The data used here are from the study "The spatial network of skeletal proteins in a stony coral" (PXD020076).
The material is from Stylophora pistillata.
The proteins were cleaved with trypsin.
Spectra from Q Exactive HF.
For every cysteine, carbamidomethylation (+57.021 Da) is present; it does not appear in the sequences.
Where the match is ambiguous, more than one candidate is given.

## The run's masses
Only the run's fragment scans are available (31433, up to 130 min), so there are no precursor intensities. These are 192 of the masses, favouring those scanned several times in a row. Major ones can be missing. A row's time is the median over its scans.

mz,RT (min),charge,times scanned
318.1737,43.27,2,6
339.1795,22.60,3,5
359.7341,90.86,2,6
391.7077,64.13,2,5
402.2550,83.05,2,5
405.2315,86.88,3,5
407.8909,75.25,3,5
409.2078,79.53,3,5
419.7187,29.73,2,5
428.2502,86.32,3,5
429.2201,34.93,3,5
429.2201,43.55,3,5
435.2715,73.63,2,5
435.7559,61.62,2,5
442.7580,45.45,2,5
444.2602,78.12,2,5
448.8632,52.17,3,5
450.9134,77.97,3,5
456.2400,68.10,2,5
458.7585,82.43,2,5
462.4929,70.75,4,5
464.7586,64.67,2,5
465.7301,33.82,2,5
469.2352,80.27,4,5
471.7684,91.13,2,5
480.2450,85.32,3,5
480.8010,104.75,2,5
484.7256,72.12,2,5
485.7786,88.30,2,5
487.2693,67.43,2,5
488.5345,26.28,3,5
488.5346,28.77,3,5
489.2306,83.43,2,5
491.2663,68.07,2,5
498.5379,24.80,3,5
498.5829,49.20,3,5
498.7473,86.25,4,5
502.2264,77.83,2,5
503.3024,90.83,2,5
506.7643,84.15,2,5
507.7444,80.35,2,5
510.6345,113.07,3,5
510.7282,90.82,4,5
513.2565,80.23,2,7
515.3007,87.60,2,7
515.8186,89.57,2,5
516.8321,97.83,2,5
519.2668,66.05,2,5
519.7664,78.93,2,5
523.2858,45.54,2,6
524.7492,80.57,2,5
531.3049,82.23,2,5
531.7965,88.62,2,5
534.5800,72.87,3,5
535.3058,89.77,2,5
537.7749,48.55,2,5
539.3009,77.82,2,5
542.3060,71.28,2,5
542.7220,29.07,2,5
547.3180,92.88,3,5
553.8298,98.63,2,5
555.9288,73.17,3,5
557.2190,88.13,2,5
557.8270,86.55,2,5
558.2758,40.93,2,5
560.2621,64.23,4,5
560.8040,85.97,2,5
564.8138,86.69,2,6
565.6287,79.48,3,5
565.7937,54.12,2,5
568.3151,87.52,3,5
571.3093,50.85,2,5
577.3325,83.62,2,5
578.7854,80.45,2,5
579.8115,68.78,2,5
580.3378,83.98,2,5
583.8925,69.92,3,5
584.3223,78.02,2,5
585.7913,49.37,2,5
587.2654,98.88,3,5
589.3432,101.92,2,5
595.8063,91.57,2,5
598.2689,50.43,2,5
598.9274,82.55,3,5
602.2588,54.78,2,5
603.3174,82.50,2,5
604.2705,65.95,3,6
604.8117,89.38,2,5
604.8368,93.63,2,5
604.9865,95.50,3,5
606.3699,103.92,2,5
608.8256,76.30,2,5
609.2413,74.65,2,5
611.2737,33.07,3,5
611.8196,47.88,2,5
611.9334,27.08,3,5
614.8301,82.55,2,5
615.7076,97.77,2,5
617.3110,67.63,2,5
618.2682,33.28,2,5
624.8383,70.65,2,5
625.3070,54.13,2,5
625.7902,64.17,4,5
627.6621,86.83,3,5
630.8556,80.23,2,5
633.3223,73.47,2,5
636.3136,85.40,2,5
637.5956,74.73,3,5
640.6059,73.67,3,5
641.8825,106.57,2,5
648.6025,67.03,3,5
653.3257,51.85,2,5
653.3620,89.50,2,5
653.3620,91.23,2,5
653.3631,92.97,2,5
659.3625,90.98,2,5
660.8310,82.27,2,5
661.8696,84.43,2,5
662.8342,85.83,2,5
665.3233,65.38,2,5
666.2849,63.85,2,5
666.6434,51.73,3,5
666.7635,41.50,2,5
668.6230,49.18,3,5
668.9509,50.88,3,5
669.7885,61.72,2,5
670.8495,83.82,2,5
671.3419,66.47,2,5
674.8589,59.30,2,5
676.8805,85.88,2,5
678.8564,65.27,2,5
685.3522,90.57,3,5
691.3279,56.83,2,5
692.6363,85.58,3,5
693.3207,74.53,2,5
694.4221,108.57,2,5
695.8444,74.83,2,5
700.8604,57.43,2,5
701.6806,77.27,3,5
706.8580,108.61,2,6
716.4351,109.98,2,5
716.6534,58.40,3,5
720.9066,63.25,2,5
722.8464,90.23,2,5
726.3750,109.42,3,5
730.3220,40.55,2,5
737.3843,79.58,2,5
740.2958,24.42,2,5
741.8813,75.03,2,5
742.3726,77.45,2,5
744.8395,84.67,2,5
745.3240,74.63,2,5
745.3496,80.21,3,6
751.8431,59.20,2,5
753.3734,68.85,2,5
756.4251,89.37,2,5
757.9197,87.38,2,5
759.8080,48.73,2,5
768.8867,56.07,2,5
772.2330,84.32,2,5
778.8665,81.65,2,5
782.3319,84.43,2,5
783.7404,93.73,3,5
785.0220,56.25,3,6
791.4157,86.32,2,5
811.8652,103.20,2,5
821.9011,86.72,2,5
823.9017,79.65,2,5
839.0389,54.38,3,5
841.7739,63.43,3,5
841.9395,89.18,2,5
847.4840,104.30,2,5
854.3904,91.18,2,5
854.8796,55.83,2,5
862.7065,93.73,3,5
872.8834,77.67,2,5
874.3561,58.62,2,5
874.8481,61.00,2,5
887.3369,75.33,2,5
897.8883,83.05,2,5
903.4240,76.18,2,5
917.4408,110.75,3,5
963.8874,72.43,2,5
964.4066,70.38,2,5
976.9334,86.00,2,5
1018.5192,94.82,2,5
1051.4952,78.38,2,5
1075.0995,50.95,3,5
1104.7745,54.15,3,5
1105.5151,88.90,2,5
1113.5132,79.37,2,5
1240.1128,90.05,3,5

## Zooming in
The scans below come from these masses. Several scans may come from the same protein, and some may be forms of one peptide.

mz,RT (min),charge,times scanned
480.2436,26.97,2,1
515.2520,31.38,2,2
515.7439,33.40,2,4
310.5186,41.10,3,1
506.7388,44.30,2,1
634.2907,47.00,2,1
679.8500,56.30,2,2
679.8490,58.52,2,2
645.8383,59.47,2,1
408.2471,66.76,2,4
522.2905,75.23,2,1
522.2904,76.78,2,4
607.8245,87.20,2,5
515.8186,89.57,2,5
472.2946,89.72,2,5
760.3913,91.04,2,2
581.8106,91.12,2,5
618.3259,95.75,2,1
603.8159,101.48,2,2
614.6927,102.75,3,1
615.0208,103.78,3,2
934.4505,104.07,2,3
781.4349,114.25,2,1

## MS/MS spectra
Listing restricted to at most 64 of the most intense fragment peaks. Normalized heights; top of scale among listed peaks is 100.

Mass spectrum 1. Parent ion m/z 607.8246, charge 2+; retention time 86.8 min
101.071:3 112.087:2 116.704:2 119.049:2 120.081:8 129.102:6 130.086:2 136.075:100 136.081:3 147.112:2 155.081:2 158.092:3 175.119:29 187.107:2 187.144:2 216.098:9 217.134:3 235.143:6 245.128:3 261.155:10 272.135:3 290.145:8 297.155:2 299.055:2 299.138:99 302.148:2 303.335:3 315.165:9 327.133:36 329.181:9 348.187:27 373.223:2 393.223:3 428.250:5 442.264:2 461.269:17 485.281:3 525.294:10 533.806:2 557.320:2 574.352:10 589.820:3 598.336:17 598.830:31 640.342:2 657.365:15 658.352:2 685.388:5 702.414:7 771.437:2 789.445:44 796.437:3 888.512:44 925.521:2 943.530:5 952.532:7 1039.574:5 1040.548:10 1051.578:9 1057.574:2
Proposed peptide: YYVSQIISGGK - high, 99%
Protein: Plexin domain-containing protein 2 (PLXDC2, A0A2B4SIE9)
Labelled peaks: 101.071 = imm Q, 129.102 = y1-H2O, 130.086 = y1-NH3, 136.075 = imm Y, 147.112 = y1, 187.107 = y2-NH3, 216.098 = int. SQ, 261.155 = y3, 297.155 = int. VSQ-H2O, 299.138 = a2, 315.165 = int. VSQ, 327.133 = b2, 329.181 = int. SQI, 348.187 = y4, 428.250 = int. VSQI, 442.264 = int. SQII, 461.269 = y5, 574.352 = y6, 685.388 = y7-NH3, 702.414 = y7, 771.437 = y8-H2O, 789.445 = y8, 888.512 = y9, 1051.578 = y10

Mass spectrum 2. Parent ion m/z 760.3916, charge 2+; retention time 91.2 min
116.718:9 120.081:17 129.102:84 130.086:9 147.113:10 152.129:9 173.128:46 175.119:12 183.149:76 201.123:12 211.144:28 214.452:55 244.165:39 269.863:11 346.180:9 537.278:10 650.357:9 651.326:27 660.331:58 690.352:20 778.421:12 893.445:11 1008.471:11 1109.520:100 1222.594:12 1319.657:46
Proposed peptide: TVPITDDQLSQFR - medium, 75%
Labelled peaks: 120.081 = imm F, 173.128 = a2, 175.119 = y1, 183.149 = int. PI-CO, 201.123 = b2, 211.144 = int. PI, 537.278 = y4, 650.357 = y5, 651.326 = y11-H2O^2, 660.331 = y11^2, 778.421 = y6, 893.445 = y7, 1008.471 = y8, 1109.520 = y9, 1222.594 = y10, 1319.657 = y11

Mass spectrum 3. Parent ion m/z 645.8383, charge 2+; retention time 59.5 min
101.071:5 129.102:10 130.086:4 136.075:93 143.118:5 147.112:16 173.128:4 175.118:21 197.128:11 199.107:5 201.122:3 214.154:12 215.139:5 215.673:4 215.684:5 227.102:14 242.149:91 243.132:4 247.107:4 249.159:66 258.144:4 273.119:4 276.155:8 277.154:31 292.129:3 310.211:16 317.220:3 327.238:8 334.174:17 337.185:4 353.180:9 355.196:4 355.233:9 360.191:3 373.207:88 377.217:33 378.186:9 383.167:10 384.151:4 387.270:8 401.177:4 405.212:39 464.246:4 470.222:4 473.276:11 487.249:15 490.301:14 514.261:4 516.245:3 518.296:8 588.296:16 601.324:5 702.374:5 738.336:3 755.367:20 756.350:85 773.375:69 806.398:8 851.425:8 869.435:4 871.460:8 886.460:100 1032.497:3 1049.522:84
Proposed peptide: AGIYLQGTNPEK - high, 99%
Protein: Vitellogenin (AWC38_SpisGene2954, A0A2B4SSW5)
Labelled peaks: 101.071 = a2, 129.102 = y1-H2O, 130.086 = y1-NH3, 136.075 = imm Y, 147.112 = y1, 199.107 = int. PE-CO, 214.154 = a3, 227.102 = int. PE, 242.149 = b3, 249.159 = int. IY-CO, 258.144 = y2-H2O, 273.119 = int. GTN, 276.155 = y2, 277.154 = int. IY, 334.174 = int. GIY, 355.196 = y3-H2O, 373.207 = y3, 377.217 = a4, 378.186 = y7-H2O^2, 401.177 = int. QGTN, 405.212 = b4, 470.222 = y4-NH3, 487.249 = y4, 490.301 = a5, 518.296 = b5, 588.296 = y5, 755.367 = y7-H2O, 756.350 = y7-NH3, 773.375 = y7, 869.435 = y8-NH3, 886.460 = y8, 1032.497 = y9-NH3, 1049.522 = y9

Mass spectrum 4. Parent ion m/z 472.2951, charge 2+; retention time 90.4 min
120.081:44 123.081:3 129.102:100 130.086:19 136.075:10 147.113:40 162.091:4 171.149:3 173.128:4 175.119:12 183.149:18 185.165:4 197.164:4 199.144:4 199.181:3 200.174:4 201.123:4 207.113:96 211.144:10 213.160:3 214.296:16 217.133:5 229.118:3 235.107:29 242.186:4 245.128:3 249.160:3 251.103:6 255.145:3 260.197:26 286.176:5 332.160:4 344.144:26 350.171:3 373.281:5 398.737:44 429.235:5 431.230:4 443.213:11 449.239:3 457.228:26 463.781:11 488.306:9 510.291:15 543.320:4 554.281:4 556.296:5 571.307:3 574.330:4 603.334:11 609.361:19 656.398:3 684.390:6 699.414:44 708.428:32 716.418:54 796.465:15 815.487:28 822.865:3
Proposed peptide: KVIN[+0.9840]DLIK - fairly high, 90%; or KVIN[+0.9840]DLLK - very low, 10%
Protein: Vitellogenin (AWC38_SpisGene2954, A0A2B4SSW5)
Labelled peaks (first sequence): 129.102 = y1-H2O, 130.086 = y1-NH3, 147.113 = y1, 200.174 = a2, 211.144 = b2-NH3, 242.186 = y2-H2O, 260.197 = y2, 344.144 = int. IN[+0.9840]D, 373.281 = y3, 443.213 = int. VIN[+0.9840]D, 457.228 = int. IN[+0.9840]DL, 463.781 = p-NH3^2, 488.306 = y4, 554.281 = b5-NH3, 571.307 = b5, 603.334 = y5, 656.398 = a6, 684.390 = b6, 716.418 = y6, 815.487 = y7

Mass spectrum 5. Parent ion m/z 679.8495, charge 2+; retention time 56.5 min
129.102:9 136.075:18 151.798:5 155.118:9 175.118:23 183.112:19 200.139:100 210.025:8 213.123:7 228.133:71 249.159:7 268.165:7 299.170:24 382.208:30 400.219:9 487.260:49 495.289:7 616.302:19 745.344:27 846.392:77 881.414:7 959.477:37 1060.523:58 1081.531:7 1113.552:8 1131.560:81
Proposed peptide: NIATITEEPASGR - high, 99%
Protein: Vitellogenin (AWC38_SpisGene2954, A0A2B4SSW5)
Labelled peaks: 175.118 = y1, 200.139 = a2, 228.133 = b2, 299.170 = b3, 382.208 = b4-H2O, 400.219 = b4, 487.260 = y5, 495.289 = b5-H2O, 616.302 = y6, 745.344 = y7, 846.392 = y8, 959.477 = y9, 1060.523 = y10, 1113.552 = y11-H2O, 1131.560 = y11

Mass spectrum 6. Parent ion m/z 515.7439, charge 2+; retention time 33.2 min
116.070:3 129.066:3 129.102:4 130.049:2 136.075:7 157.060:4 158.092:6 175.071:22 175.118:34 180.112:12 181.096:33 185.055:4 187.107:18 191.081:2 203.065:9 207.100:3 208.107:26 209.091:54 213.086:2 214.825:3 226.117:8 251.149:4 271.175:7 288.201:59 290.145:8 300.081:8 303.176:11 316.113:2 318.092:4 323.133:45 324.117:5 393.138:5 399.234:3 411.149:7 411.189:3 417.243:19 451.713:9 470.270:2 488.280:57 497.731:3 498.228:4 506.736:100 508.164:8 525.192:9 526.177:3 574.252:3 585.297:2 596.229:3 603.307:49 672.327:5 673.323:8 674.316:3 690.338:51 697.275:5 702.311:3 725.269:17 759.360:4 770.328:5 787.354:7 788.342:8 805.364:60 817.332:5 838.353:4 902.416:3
Proposed peptide: QPN[+0.9840]SDAELR - high, 99%
Protein: Vitellogenin (AWC38_SpisGene2954, A0A2B4SSW5)
Labelled peaks: 158.092 = y1-NH3, 175.071 = int. N[+0.9840]S-CO, 175.118 = y1, 185.055 = int. N[+0.9840]S-H2O, 203.065 = int. N[+0.9840]S, 208.107 = b2-H2O, 209.091 = b2-NH3, 213.086 = int. PN[+0.9840], 226.117 = b2, 271.175 = y2-NH3, 288.201 = y2, 300.081 = int. N[+0.9840]SD-H2O, 316.113 = int. DAE, 318.092 = int. N[+0.9840]SD, 323.133 = b3-H2O, 324.117 = b3-NH3, 399.234 = y3-H2O, 411.149 = b4-NH3, 417.243 = y3, 451.713 = y8^2, 470.270 = y4-H2O, 488.280 = y4, 506.736 = p-H2O^2, 525.192 = b5-H2O, 526.177 = b5-NH3, 585.297 = y5-H2O, 596.229 = b6-H2O, 603.307 = y5, 672.327 = y6-H2O, 690.338 = y6, 725.269 = b7-H2O, 787.354 = y7-H2O, 788.342 = y7-NH3, 805.364 = y7, 838.353 = b8-H2O, 902.416 = y8

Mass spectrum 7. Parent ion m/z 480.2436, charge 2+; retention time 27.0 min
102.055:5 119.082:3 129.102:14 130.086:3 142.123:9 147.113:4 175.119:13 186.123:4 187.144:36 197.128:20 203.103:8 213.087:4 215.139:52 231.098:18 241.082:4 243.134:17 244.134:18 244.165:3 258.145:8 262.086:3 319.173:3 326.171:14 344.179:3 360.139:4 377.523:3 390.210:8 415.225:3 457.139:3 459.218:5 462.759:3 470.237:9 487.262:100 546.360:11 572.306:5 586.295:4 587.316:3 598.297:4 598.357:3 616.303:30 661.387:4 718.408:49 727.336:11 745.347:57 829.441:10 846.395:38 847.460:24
Against scan 5, this peptide measures about 399.21 Da lighter. The peaks in common include that scan's y1, y5, y6, y7 and y8.
Proposed peptide: ITEEPASGR - high, 99%
Protein: Vitellogenin (AWC38_SpisGene2954, A0A2B4SSW5)
Labelled peaks: 102.055 = imm E, 175.119 = y1, 187.144 = a2, 197.128 = b2-H2O, 203.103 = int. TE-CO, 213.087 = int. TE-H2O, 215.139 = b2, 231.098 = int. TE, 244.134 = y5^2, 319.173 = y3, 326.171 = b3-H2O, 344.179 = b3, 360.139 = int. TEE, 390.210 = y4, 470.237 = y5-NH3, 487.262 = y5, 598.297 = y6-H2O, 616.303 = y6, 727.336 = y7-H2O, 745.347 = y7, 846.395 = y8

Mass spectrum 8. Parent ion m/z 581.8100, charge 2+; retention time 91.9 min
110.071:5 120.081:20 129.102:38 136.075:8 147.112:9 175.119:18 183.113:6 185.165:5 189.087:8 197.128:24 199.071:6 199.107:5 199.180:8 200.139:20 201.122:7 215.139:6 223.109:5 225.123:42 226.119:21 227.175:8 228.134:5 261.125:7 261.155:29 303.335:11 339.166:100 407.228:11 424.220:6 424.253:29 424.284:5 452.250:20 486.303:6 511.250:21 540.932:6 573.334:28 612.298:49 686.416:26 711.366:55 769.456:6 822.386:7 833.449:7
Proposed peptide: [-17.0265]-QLNIVTSYNK - high, 99%
Protein: Vitellogenin (AWC38_SpisGene2954, A0A2B4SSW5)
Labelled peaks: 129.102 = y1-H2O, 136.075 = imm Y, 147.112 = y1, 183.113 = int. VT-H2O, 189.087 = int. TS, 197.128 = a2, 200.139 = int. LN-CO, 201.122 = int. VT, 225.123 = b2, 228.134 = int. LN, 261.155 = y2, 339.166 = b3, 424.220 = y3, 424.253 = a4, 452.250 = b4, 511.250 = y4, 612.298 = y5, 711.366 = y6

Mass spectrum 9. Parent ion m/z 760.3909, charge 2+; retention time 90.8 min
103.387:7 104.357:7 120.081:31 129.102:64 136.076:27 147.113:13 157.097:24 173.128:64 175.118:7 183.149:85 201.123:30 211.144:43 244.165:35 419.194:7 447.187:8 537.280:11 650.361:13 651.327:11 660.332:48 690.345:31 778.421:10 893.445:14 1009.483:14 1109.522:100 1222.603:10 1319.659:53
Proposed peptide: TVPITDDQLSQFR - medium, 75%
Labelled peaks: 120.081 = imm F, 173.128 = a2, 175.118 = y1, 183.149 = int. PI-CO, 201.123 = b2, 211.144 = int. PI, 537.280 = y4, 650.361 = y5, 651.327 = y11-H2O^2, 660.332 = y11^2, 778.421 = y6, 893.445 = y7, 1109.522 = y9, 1222.603 = y10, 1319.659 = y11

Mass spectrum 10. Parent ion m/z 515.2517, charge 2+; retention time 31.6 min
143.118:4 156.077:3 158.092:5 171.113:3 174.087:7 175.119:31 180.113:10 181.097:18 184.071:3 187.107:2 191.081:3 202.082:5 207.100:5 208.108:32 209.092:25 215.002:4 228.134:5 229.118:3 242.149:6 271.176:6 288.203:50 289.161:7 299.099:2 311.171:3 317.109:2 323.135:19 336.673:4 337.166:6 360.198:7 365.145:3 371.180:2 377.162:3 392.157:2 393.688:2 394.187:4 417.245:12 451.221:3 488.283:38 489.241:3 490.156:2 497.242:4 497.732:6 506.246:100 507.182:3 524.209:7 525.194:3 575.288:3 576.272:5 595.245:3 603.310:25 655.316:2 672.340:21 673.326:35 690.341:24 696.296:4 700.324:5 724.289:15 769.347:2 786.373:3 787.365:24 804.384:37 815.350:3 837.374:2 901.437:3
Relative to scan 6, this peptide measures about 0.98 Da lighter. Shared peaks include scan 6's y1, y2, y3, y4, y5 and y6. Shifted by that mass, divided by the ion's charge: scan 6's y7 to 804.384, y8 to 901.437, y8^2 to 451.221.
Proposed peptide: QPNSDAELR - high, 99%
Protein: Vitellogenin (AWC38_SpisGene2954, A0A2B4SSW5)
Labelled peaks: 158.092 = y1-NH3, 174.087 = int. NS-CO, 175.119 = y1, 184.071 = int. NS-H2O, 202.082 = int. NS, 208.108 = b2-H2O, 209.092 = b2-NH3, 271.176 = y2-NH3, 288.203 = y2, 299.099 = int. NSD-H2O, 317.109 = int. NSD, 323.135 = b3-NH3, 393.688 = y7-H2O^2, 394.187 = y7-NH3^2, 417.245 = y3, 451.221 = y8^2, 488.283 = y4, 506.246 = p-H2O^2, 524.209 = b5-H2O, 525.194 = b5-NH3, 595.245 = b6-H2O, 603.310 = y5, 690.341 = y6, 724.289 = b7-H2O, 786.373 = y7-H2O, 787.365 = y7-NH3, 804.384 = y7, 837.374 = b8-H2O, 901.437 = y8

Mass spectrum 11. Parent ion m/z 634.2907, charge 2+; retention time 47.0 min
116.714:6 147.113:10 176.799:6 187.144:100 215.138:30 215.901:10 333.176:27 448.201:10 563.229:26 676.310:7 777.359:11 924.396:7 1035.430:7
Proposed peptide: TLEM[+15.9949]TLDDGEK - high, 99%
Protein: Vitellogenin (AWC38_SpisGene2954, A0A2B4SSW5)
Labelled peaks: 147.113 = y1, 187.144 = a2, 215.138 = b2, 333.176 = y3, 448.201 = y4, 563.229 = y5, 676.310 = y6, 777.359 = y7, 924.396 = y8, 1035.430 = y9-H2O

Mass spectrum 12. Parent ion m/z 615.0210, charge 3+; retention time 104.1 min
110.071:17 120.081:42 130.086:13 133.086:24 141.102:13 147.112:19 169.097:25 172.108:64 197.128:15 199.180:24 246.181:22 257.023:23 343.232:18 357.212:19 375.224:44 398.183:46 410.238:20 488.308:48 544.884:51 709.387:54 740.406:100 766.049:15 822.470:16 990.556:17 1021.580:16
Proposed peptide: IPVNVAN[+0.9840]IPALPYHPVK - low, 50%; or IPVN[+0.9840]VANIPALPYHPVK - very low, 35%
Protein: Plexin domain-containing protein 2 (PLXDC2, A0A2B4SIE9)
Labelled peaks (first sequence): 110.071 = imm H, 130.086 = y1-NH3, 147.112 = y1, 246.181 = y2, 343.232 = y3, 398.183 = int. PYH, 410.238 = int. PVNV, 709.387 = b7, 740.406 = y6, 822.470 = b8, 990.556 = b10, 1021.580 = y9

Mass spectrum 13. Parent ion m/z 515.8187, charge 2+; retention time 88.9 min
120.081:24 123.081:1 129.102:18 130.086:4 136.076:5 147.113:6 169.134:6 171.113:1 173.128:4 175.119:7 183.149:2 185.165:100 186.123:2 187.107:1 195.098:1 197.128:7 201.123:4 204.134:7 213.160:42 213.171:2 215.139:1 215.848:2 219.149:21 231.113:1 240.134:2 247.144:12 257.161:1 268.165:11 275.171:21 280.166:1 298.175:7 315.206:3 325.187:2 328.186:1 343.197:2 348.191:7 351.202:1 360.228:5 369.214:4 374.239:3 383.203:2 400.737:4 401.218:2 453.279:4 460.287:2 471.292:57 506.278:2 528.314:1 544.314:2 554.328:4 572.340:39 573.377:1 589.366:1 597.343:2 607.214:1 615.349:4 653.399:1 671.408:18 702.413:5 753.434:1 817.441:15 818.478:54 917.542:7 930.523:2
Proposed peptide: IVFVTPVAGK - high, 99%
Protein: a variant or close relative of Vitellogenin (AWC38_SpisGene2954, A0A2B4SSW5)
Labelled peaks: 120.081 = imm F, 129.102 = y1-H2O, 130.086 = y1-NH3, 147.113 = y1, 169.134 = int. PV-CO, 171.113 = int. VA, 173.128 = int. VT-CO, 185.165 = a2, 186.123 = y2-H2O, 187.107 = y2-NH3, 197.128 = int. PV, 201.123 = int. VT, 204.134 = y2, 213.160 = b2, 219.149 = int. VF-CO, 247.144 = int. VF, 257.161 = y3-H2O, 268.165 = int. PVA, 275.171 = y3, 280.166 = int. VTP-H2O, 298.175 = int. VTP, 325.187 = int. PVAG, 348.191 = int. FVT, 360.228 = b3, 369.214 = int. TPVA, 374.239 = y4, 400.737 = y8-H2O^2, 471.292 = y5, 554.328 = y6-H2O, 572.340 = y6, 653.399 = y7-H2O, 671.408 = y7, 818.478 = y8, 917.542 = y9
Probable co-eluting peptide: VLDELTLAR [z=2] - 175.119 = y1, 328.186 = b3, 460.287 = y4, 702.413 = y6, 817.441 = y7, 930.523 = y8

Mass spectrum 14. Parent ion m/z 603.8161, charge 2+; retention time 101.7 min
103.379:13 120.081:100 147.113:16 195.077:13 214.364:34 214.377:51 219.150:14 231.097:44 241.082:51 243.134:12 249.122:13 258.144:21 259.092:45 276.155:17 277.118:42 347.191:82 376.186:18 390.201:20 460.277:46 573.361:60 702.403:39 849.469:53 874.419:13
Proposed peptide: EEVFELIAEK - high, 99%
Protein: Vitellogenin (AWC38_SpisGene2954, A0A2B4SSW5)
Labelled peaks: 120.081 = imm F, 147.113 = y1, 231.097 = a2, 241.082 = b2-H2O, 243.134 = int. EL, 249.122 = int. FE-CO, 258.144 = y2-H2O, 259.092 = b2, 276.155 = y2, 277.118 = int. FE, 347.191 = y3, 376.186 = int. EVF, 390.201 = int. FEL, 460.277 = y4, 573.361 = y5, 702.403 = y6, 849.469 = y7

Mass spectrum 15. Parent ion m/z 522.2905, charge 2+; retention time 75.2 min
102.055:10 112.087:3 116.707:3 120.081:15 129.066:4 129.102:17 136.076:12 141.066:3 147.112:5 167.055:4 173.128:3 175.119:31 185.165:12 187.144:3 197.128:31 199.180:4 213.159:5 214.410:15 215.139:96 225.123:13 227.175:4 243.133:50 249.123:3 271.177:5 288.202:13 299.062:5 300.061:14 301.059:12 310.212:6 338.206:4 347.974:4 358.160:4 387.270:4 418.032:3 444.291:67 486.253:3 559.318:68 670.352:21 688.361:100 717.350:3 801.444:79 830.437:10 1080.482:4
Proposed peptide: ELIEDGVIR - high, 99%
Protein: Vitellogenin (AWC38_SpisGene2954, A0A2B4SSW5)
Labelled peaks: 102.055 = a1, 112.087 = imm R-NH3, 175.119 = y1, 185.165 = int. VI-CO, 199.180 = int. LI-CO, 213.159 = int. VI, 215.139 = a2, 225.123 = b2-H2O, 227.175 = int. LI, 243.133 = b2, 271.177 = y2-NH3, 288.202 = y2, 338.206 = b3-H2O, 358.160 = int. IED, 387.270 = y3, 444.291 = y4, 559.318 = y5, 670.352 = y6-H2O, 688.361 = y6, 801.444 = y7

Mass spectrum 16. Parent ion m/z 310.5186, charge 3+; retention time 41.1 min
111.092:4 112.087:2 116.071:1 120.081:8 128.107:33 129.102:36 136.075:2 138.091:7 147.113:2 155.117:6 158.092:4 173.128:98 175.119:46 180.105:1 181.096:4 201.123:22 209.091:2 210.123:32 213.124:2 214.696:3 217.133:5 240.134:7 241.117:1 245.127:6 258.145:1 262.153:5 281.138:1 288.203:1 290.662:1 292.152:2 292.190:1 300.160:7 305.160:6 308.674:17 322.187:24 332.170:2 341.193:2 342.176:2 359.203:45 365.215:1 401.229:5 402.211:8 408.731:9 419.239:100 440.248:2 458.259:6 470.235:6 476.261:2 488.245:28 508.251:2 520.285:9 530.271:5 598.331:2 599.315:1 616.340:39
Proposed peptide: ISIKEPSR - high, 99%
Protein: Vitellogenin (AWC38_SpisGene2954, A0A2B4SSW5)
Labelled peaks: 112.087 = imm R-NH3, 158.092 = y1-NH3, 173.128 = a2, 175.119 = y1, 180.105 = y3^2, 201.123 = b2, 240.134 = int. KE-H2O, 245.127 = y2-NH3, 258.145 = int. KE, 262.153 = y2, 300.160 = y5-NH3^2, 308.674 = y5^2, 341.193 = y3-H2O, 342.176 = y3-NH3, 359.203 = y3, 365.215 = y6^2, 408.731 = y7^2, 458.259 = int. SIKE, 470.235 = y4-H2O, 488.245 = y4, 598.331 = y5-H2O, 599.315 = y5-NH3, 616.340 = y5

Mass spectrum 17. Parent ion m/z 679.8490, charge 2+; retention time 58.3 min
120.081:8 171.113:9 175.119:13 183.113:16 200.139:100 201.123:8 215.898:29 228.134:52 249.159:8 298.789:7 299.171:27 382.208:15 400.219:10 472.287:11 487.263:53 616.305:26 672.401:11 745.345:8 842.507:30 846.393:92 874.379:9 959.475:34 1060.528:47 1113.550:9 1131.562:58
The same precursor as scan 5, but 2 min later. Shared peaks include that scan's y1, y5, y6, y7, y8, y9, y10 and y11.
Proposed peptide: NIATITEEPASGR - high, 99%
Protein: Vitellogenin (AWC38_SpisGene2954, A0A2B4SSW5)
Labelled peaks: 175.119 = y1, 200.139 = a2, 228.134 = b2, 299.171 = b3, 382.208 = b4-H2O, 400.219 = b4, 487.263 = y5, 616.305 = y6, 745.345 = y7, 846.393 = y8, 959.475 = y9, 1060.528 = y10, 1113.550 = y11-H2O, 1131.562 = y11

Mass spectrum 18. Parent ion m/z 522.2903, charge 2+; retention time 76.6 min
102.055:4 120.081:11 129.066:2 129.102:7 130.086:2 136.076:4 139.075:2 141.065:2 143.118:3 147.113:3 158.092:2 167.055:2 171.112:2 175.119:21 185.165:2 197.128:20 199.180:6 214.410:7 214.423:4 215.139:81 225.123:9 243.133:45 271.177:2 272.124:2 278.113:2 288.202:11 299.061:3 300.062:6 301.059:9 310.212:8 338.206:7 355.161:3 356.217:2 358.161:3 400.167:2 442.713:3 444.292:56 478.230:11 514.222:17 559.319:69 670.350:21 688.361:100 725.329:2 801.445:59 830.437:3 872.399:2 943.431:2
Same precursor as scan 15. The peaks in common include scan 15's b2, y1, y2, y4, y5, y6 and y7.
Proposed peptide: ELIEDGVIR - high, 99%
Protein: Vitellogenin (AWC38_SpisGene2954, A0A2B4SSW5)
Labelled peaks: 102.055 = a1, 158.092 = y1-NH3, 175.119 = y1, 215.139 = a2, 225.123 = b2-H2O, 243.133 = b2, 271.177 = y2-NH3, 272.124 = int. DGV, 288.202 = y2, 338.206 = b3-H2O, 356.217 = b3, 358.161 = int. IED, 444.292 = y4, 559.319 = y5, 670.350 = y6-H2O, 688.361 = y6, 801.445 = y7

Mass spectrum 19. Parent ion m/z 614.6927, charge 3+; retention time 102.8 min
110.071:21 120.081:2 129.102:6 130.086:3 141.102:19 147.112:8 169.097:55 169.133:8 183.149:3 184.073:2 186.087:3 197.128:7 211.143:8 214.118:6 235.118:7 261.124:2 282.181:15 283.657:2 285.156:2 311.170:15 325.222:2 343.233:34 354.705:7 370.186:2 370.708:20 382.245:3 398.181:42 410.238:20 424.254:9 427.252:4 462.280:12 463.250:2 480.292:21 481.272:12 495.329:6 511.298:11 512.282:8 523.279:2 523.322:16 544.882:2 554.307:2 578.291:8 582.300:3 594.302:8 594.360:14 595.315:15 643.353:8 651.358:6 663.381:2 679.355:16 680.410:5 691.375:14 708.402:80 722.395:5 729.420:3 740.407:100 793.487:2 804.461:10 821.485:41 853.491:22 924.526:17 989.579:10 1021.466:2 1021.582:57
Proposed peptide: IPVNVANIPALPYHPVK - fairly high, 95%
Protein: Plexin domain-containing protein 2 (PLXDC2, A0A2B4SIE9)
Labelled peaks: 110.071 = imm H, 129.102 = y1-H2O, 130.086 = y1-NH3, 141.102 = int. PA-CO, 147.112 = y1, 169.097 = int. PA, 169.133 = int. PV-CO, 183.149 = a2, 186.087 = int. AN, 197.128 = int. PV, 211.143 = b2, 214.118 = int. VN, 235.118 = int. HP, 261.124 = int. PY, 282.181 = int. IPA, 285.156 = int. NVA, 311.170 = int. PVN, 325.222 = y3-H2O, 343.233 = y3, 370.708 = y6^2, 398.181 = int. PYH, 410.238 = int. PVNV, 424.254 = b4, 427.252 = y7^2, 462.280 = y4-H2O, 480.292 = y4, 481.272 = int. PVNVA, 495.329 = a5, 511.298 = y9^2, 523.322 = b5, 594.302 = int. PYHPV, 594.360 = b6, 595.315 = int. PVNVAN, 643.353 = y5, 679.355 = int. PALPYH, 680.410 = a7, 691.375 = b7-NH3, 708.402 = b7, 740.407 = y6, 793.487 = a8, 804.461 = b8-NH3, 821.485 = b8, 853.491 = y7, 924.526 = y8, 989.579 = b10, 1021.582 = y9

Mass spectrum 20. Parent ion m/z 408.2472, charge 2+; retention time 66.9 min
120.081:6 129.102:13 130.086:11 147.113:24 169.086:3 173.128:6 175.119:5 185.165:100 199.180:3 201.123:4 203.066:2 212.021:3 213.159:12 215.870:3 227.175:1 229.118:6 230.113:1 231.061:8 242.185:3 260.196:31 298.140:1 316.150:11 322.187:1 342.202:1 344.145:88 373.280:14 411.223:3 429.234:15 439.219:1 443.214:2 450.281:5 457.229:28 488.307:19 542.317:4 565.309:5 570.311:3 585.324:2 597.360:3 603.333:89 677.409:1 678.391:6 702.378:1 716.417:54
Against scan 4, this peptide measures about 128.10 Da lighter. Recurring here: scan 4's y1, y2, y3, y4, y5 and y6. Shifted by that mass: that scan's b5 to 443.214 (b4 here).
Proposed peptide: VIN[+0.9840]DLIK - fairly high, 90%; or VIN[+0.9840]DLLK - very low, 10%
Protein: Vitellogenin (AWC38_SpisGene2954, A0A2B4SSW5)
Labelled peaks (first sequence): 129.102 = y1-H2O, 130.086 = y1-NH3, 147.113 = y1, 185.165 = a2, 199.180 = int. LI-CO, 201.123 = int. IN[+0.9840]-CO, 203.066 = int. N[+0.9840]D-CO, 213.159 = b2, 227.175 = int. LI, 229.118 = int. IN[+0.9840], 231.061 = int. N[+0.9840]D, 242.185 = y2-H2O, 260.196 = y2, 342.202 = int. DLI, 344.145 = int. IN[+0.9840]D, 373.280 = y3, 443.214 = b4, 457.229 = int. IN[+0.9840]DL, 488.307 = y4, 585.324 = y5-H2O, 603.333 = y5, 716.417 = y6

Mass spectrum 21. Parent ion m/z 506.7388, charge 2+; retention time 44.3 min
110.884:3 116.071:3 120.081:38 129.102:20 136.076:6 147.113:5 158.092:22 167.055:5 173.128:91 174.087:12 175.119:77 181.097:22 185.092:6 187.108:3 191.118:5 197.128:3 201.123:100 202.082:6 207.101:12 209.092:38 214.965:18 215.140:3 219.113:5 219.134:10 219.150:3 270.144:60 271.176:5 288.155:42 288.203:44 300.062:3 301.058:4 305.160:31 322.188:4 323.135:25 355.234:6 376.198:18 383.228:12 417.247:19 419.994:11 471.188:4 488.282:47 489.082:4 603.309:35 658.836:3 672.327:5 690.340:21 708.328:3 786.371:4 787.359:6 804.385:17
Relative to scan 10, the neutral mass is about 17.03 Da lighter. Shared peaks include scan 10's y1, y2, y3, y4, y5, y6 and y7.
Proposed peptide: [-17.0265]-QPNSDAELR - high, 99%
Protein: Vitellogenin (AWC38_SpisGene2954, A0A2B4SSW5)
Labelled peaks: 158.092 = y1-NH3, 174.087 = int. NS-CO, 175.119 = y1, 181.097 = a2, 202.082 = int. NS, 209.092 = b2, 271.176 = y2-NH3, 288.203 = y2, 323.135 = b3, 417.247 = y3, 488.282 = y4, 603.309 = y5, 672.327 = y6-H2O, 690.340 = y6, 786.371 = y7-H2O, 787.359 = y7-NH3, 804.385 = y7

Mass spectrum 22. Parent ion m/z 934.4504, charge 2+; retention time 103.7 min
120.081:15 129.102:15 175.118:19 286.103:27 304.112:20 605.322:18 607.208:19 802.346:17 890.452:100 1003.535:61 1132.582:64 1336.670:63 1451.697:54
Proposed peptide: SSELDGFEIGEVTEISR - high, 99%
Protein: Vitellogenin (AWC38_SpisGene2954, A0A2B4SSW5)
Labelled peaks: 120.081 = imm F, 175.118 = y1, 286.103 = b3-H2O, 304.112 = b3, 605.322 = y5, 890.452 = y8, 1003.535 = y9, 1132.582 = y10, 1336.670 = y12, 1451.697 = y13

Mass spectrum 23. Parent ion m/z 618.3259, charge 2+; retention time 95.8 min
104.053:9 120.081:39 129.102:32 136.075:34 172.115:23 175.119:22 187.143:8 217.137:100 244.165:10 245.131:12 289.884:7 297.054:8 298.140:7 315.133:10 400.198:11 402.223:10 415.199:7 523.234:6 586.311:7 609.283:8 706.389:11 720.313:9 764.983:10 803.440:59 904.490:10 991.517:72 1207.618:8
Proposed peptide: MISTPSSFIPR - high, 99%
Protein: Vitellogenin (AWC38_SpisGene2954, A0A2B4SSW5)
Labelled peaks: 104.053 = imm M, 120.081 = imm F, 175.119 = y1, 217.137 = a2, 245.131 = b2, 402.223 = y7^2, 415.199 = b4-H2O, 706.389 = y6, 803.440 = y7, 904.490 = y8, 991.517 = y9

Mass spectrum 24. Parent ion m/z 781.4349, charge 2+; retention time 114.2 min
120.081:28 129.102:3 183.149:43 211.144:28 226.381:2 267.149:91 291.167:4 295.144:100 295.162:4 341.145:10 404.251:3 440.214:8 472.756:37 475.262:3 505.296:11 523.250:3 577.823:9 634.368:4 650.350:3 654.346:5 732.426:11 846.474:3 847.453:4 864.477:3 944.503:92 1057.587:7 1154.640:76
Proposed peptide: FFIPLPDQVTLSGK - high, 99%
Protein: Vitellogenin (AWC38_SpisGene2954, A0A2B4SSW5)
Labelled peaks: 120.081 = imm F, 129.102 = y1-H2O, 183.149 = int. IP-CO, 211.144 = int. IP, 267.149 = a2, 291.167 = y3, 295.144 = b2, 341.145 = int. PDQ, 404.251 = y4, 440.214 = int. PDQV, 472.756 = y9^2, 505.296 = y5, 577.823 = y11^2, 634.368 = y12^2, 650.350 = int. PLPDQV, 654.346 = int. PDQVTL, 732.426 = y7, 847.453 = y8, 944.503 = y9, 1154.640 = y11

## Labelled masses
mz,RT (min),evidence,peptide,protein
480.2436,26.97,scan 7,ITEEPASGR,Vitellogenin (A0A2B4SSW5)
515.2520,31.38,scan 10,QPNSDAELR,Vitellogenin (A0A2B4SSW5)
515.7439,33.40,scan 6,QPN[+0.9840]SDAELR,Vitellogenin (A0A2B4SSW5)
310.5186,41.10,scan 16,ISIKEPSR,Vitellogenin (A0A2B4SSW5)
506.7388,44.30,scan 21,[-17.0265]-QPNSDAELR,Vitellogenin (A0A2B4SSW5)
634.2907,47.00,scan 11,TLEM[+15.9949]TLDDGEK,Vitellogenin (A0A2B4SSW5)
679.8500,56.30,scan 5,NIATITEEPASGR,Vitellogenin (A0A2B4SSW5)
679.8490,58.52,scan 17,NIATITEEPASGR,Vitellogenin (A0A2B4SSW5)
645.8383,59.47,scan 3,AGIYLQGTNPEK,Vitellogenin (A0A2B4SSW5)
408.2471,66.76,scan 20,VIN[+0.9840]DLIK,Vitellogenin (A0A2B4SSW5)
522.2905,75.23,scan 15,ELIEDGVIR,Vitellogenin (A0A2B4SSW5)
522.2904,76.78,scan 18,ELIEDGVIR,Vitellogenin (A0A2B4SSW5)
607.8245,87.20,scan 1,YYVSQIISGGK,PLXDC2
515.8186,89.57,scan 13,IVFVTPVAGK,a variant or close relative of Vitellogenin (A0A2B4SSW5)
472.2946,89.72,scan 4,KVIN[+0.9840]DLIK,Vitellogenin (A0A2B4SSW5)
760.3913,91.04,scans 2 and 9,TVPITDDQLSQFR (uncertain),-
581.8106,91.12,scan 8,[-17.0265]-QLNIVTSYNK,Vitellogenin (A0A2B4SSW5)
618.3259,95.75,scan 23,MISTPSSFIPR,Vitellogenin (A0A2B4SSW5)
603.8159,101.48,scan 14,EEVFELIAEK,Vitellogenin (A0A2B4SSW5)
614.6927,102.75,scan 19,IPVNVANIPALPYHPVK,PLXDC2
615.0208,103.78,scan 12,IPVNVAN[+0.9840]IPALPYHPVK (site uncertain),PLXDC2
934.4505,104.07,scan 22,SSELDGFEIGEVTEISR,Vitellogenin (A0A2B4SSW5)
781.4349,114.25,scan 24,FFIPLPDQVTLSGK,Vitellogenin (A0A2B4SSW5)

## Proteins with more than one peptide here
- Scans 1, 12 and 19: 2 peptides of Plexin domain-containing protein 2 (PLXDC2, A0A2B4SIE9). These scans cover residues 87-97 and 187-203 of its 367 residues.
- Scans 3, 4, 5, 6, 7, 8, 10, 11, 13, 14, 15, 16, 17, 18, 20, 21, 22, 23 and 24: 15 peptides of Vitellogenin (AWC38_SpisGene2954, A0A2B4SSW5) or of its close relatives.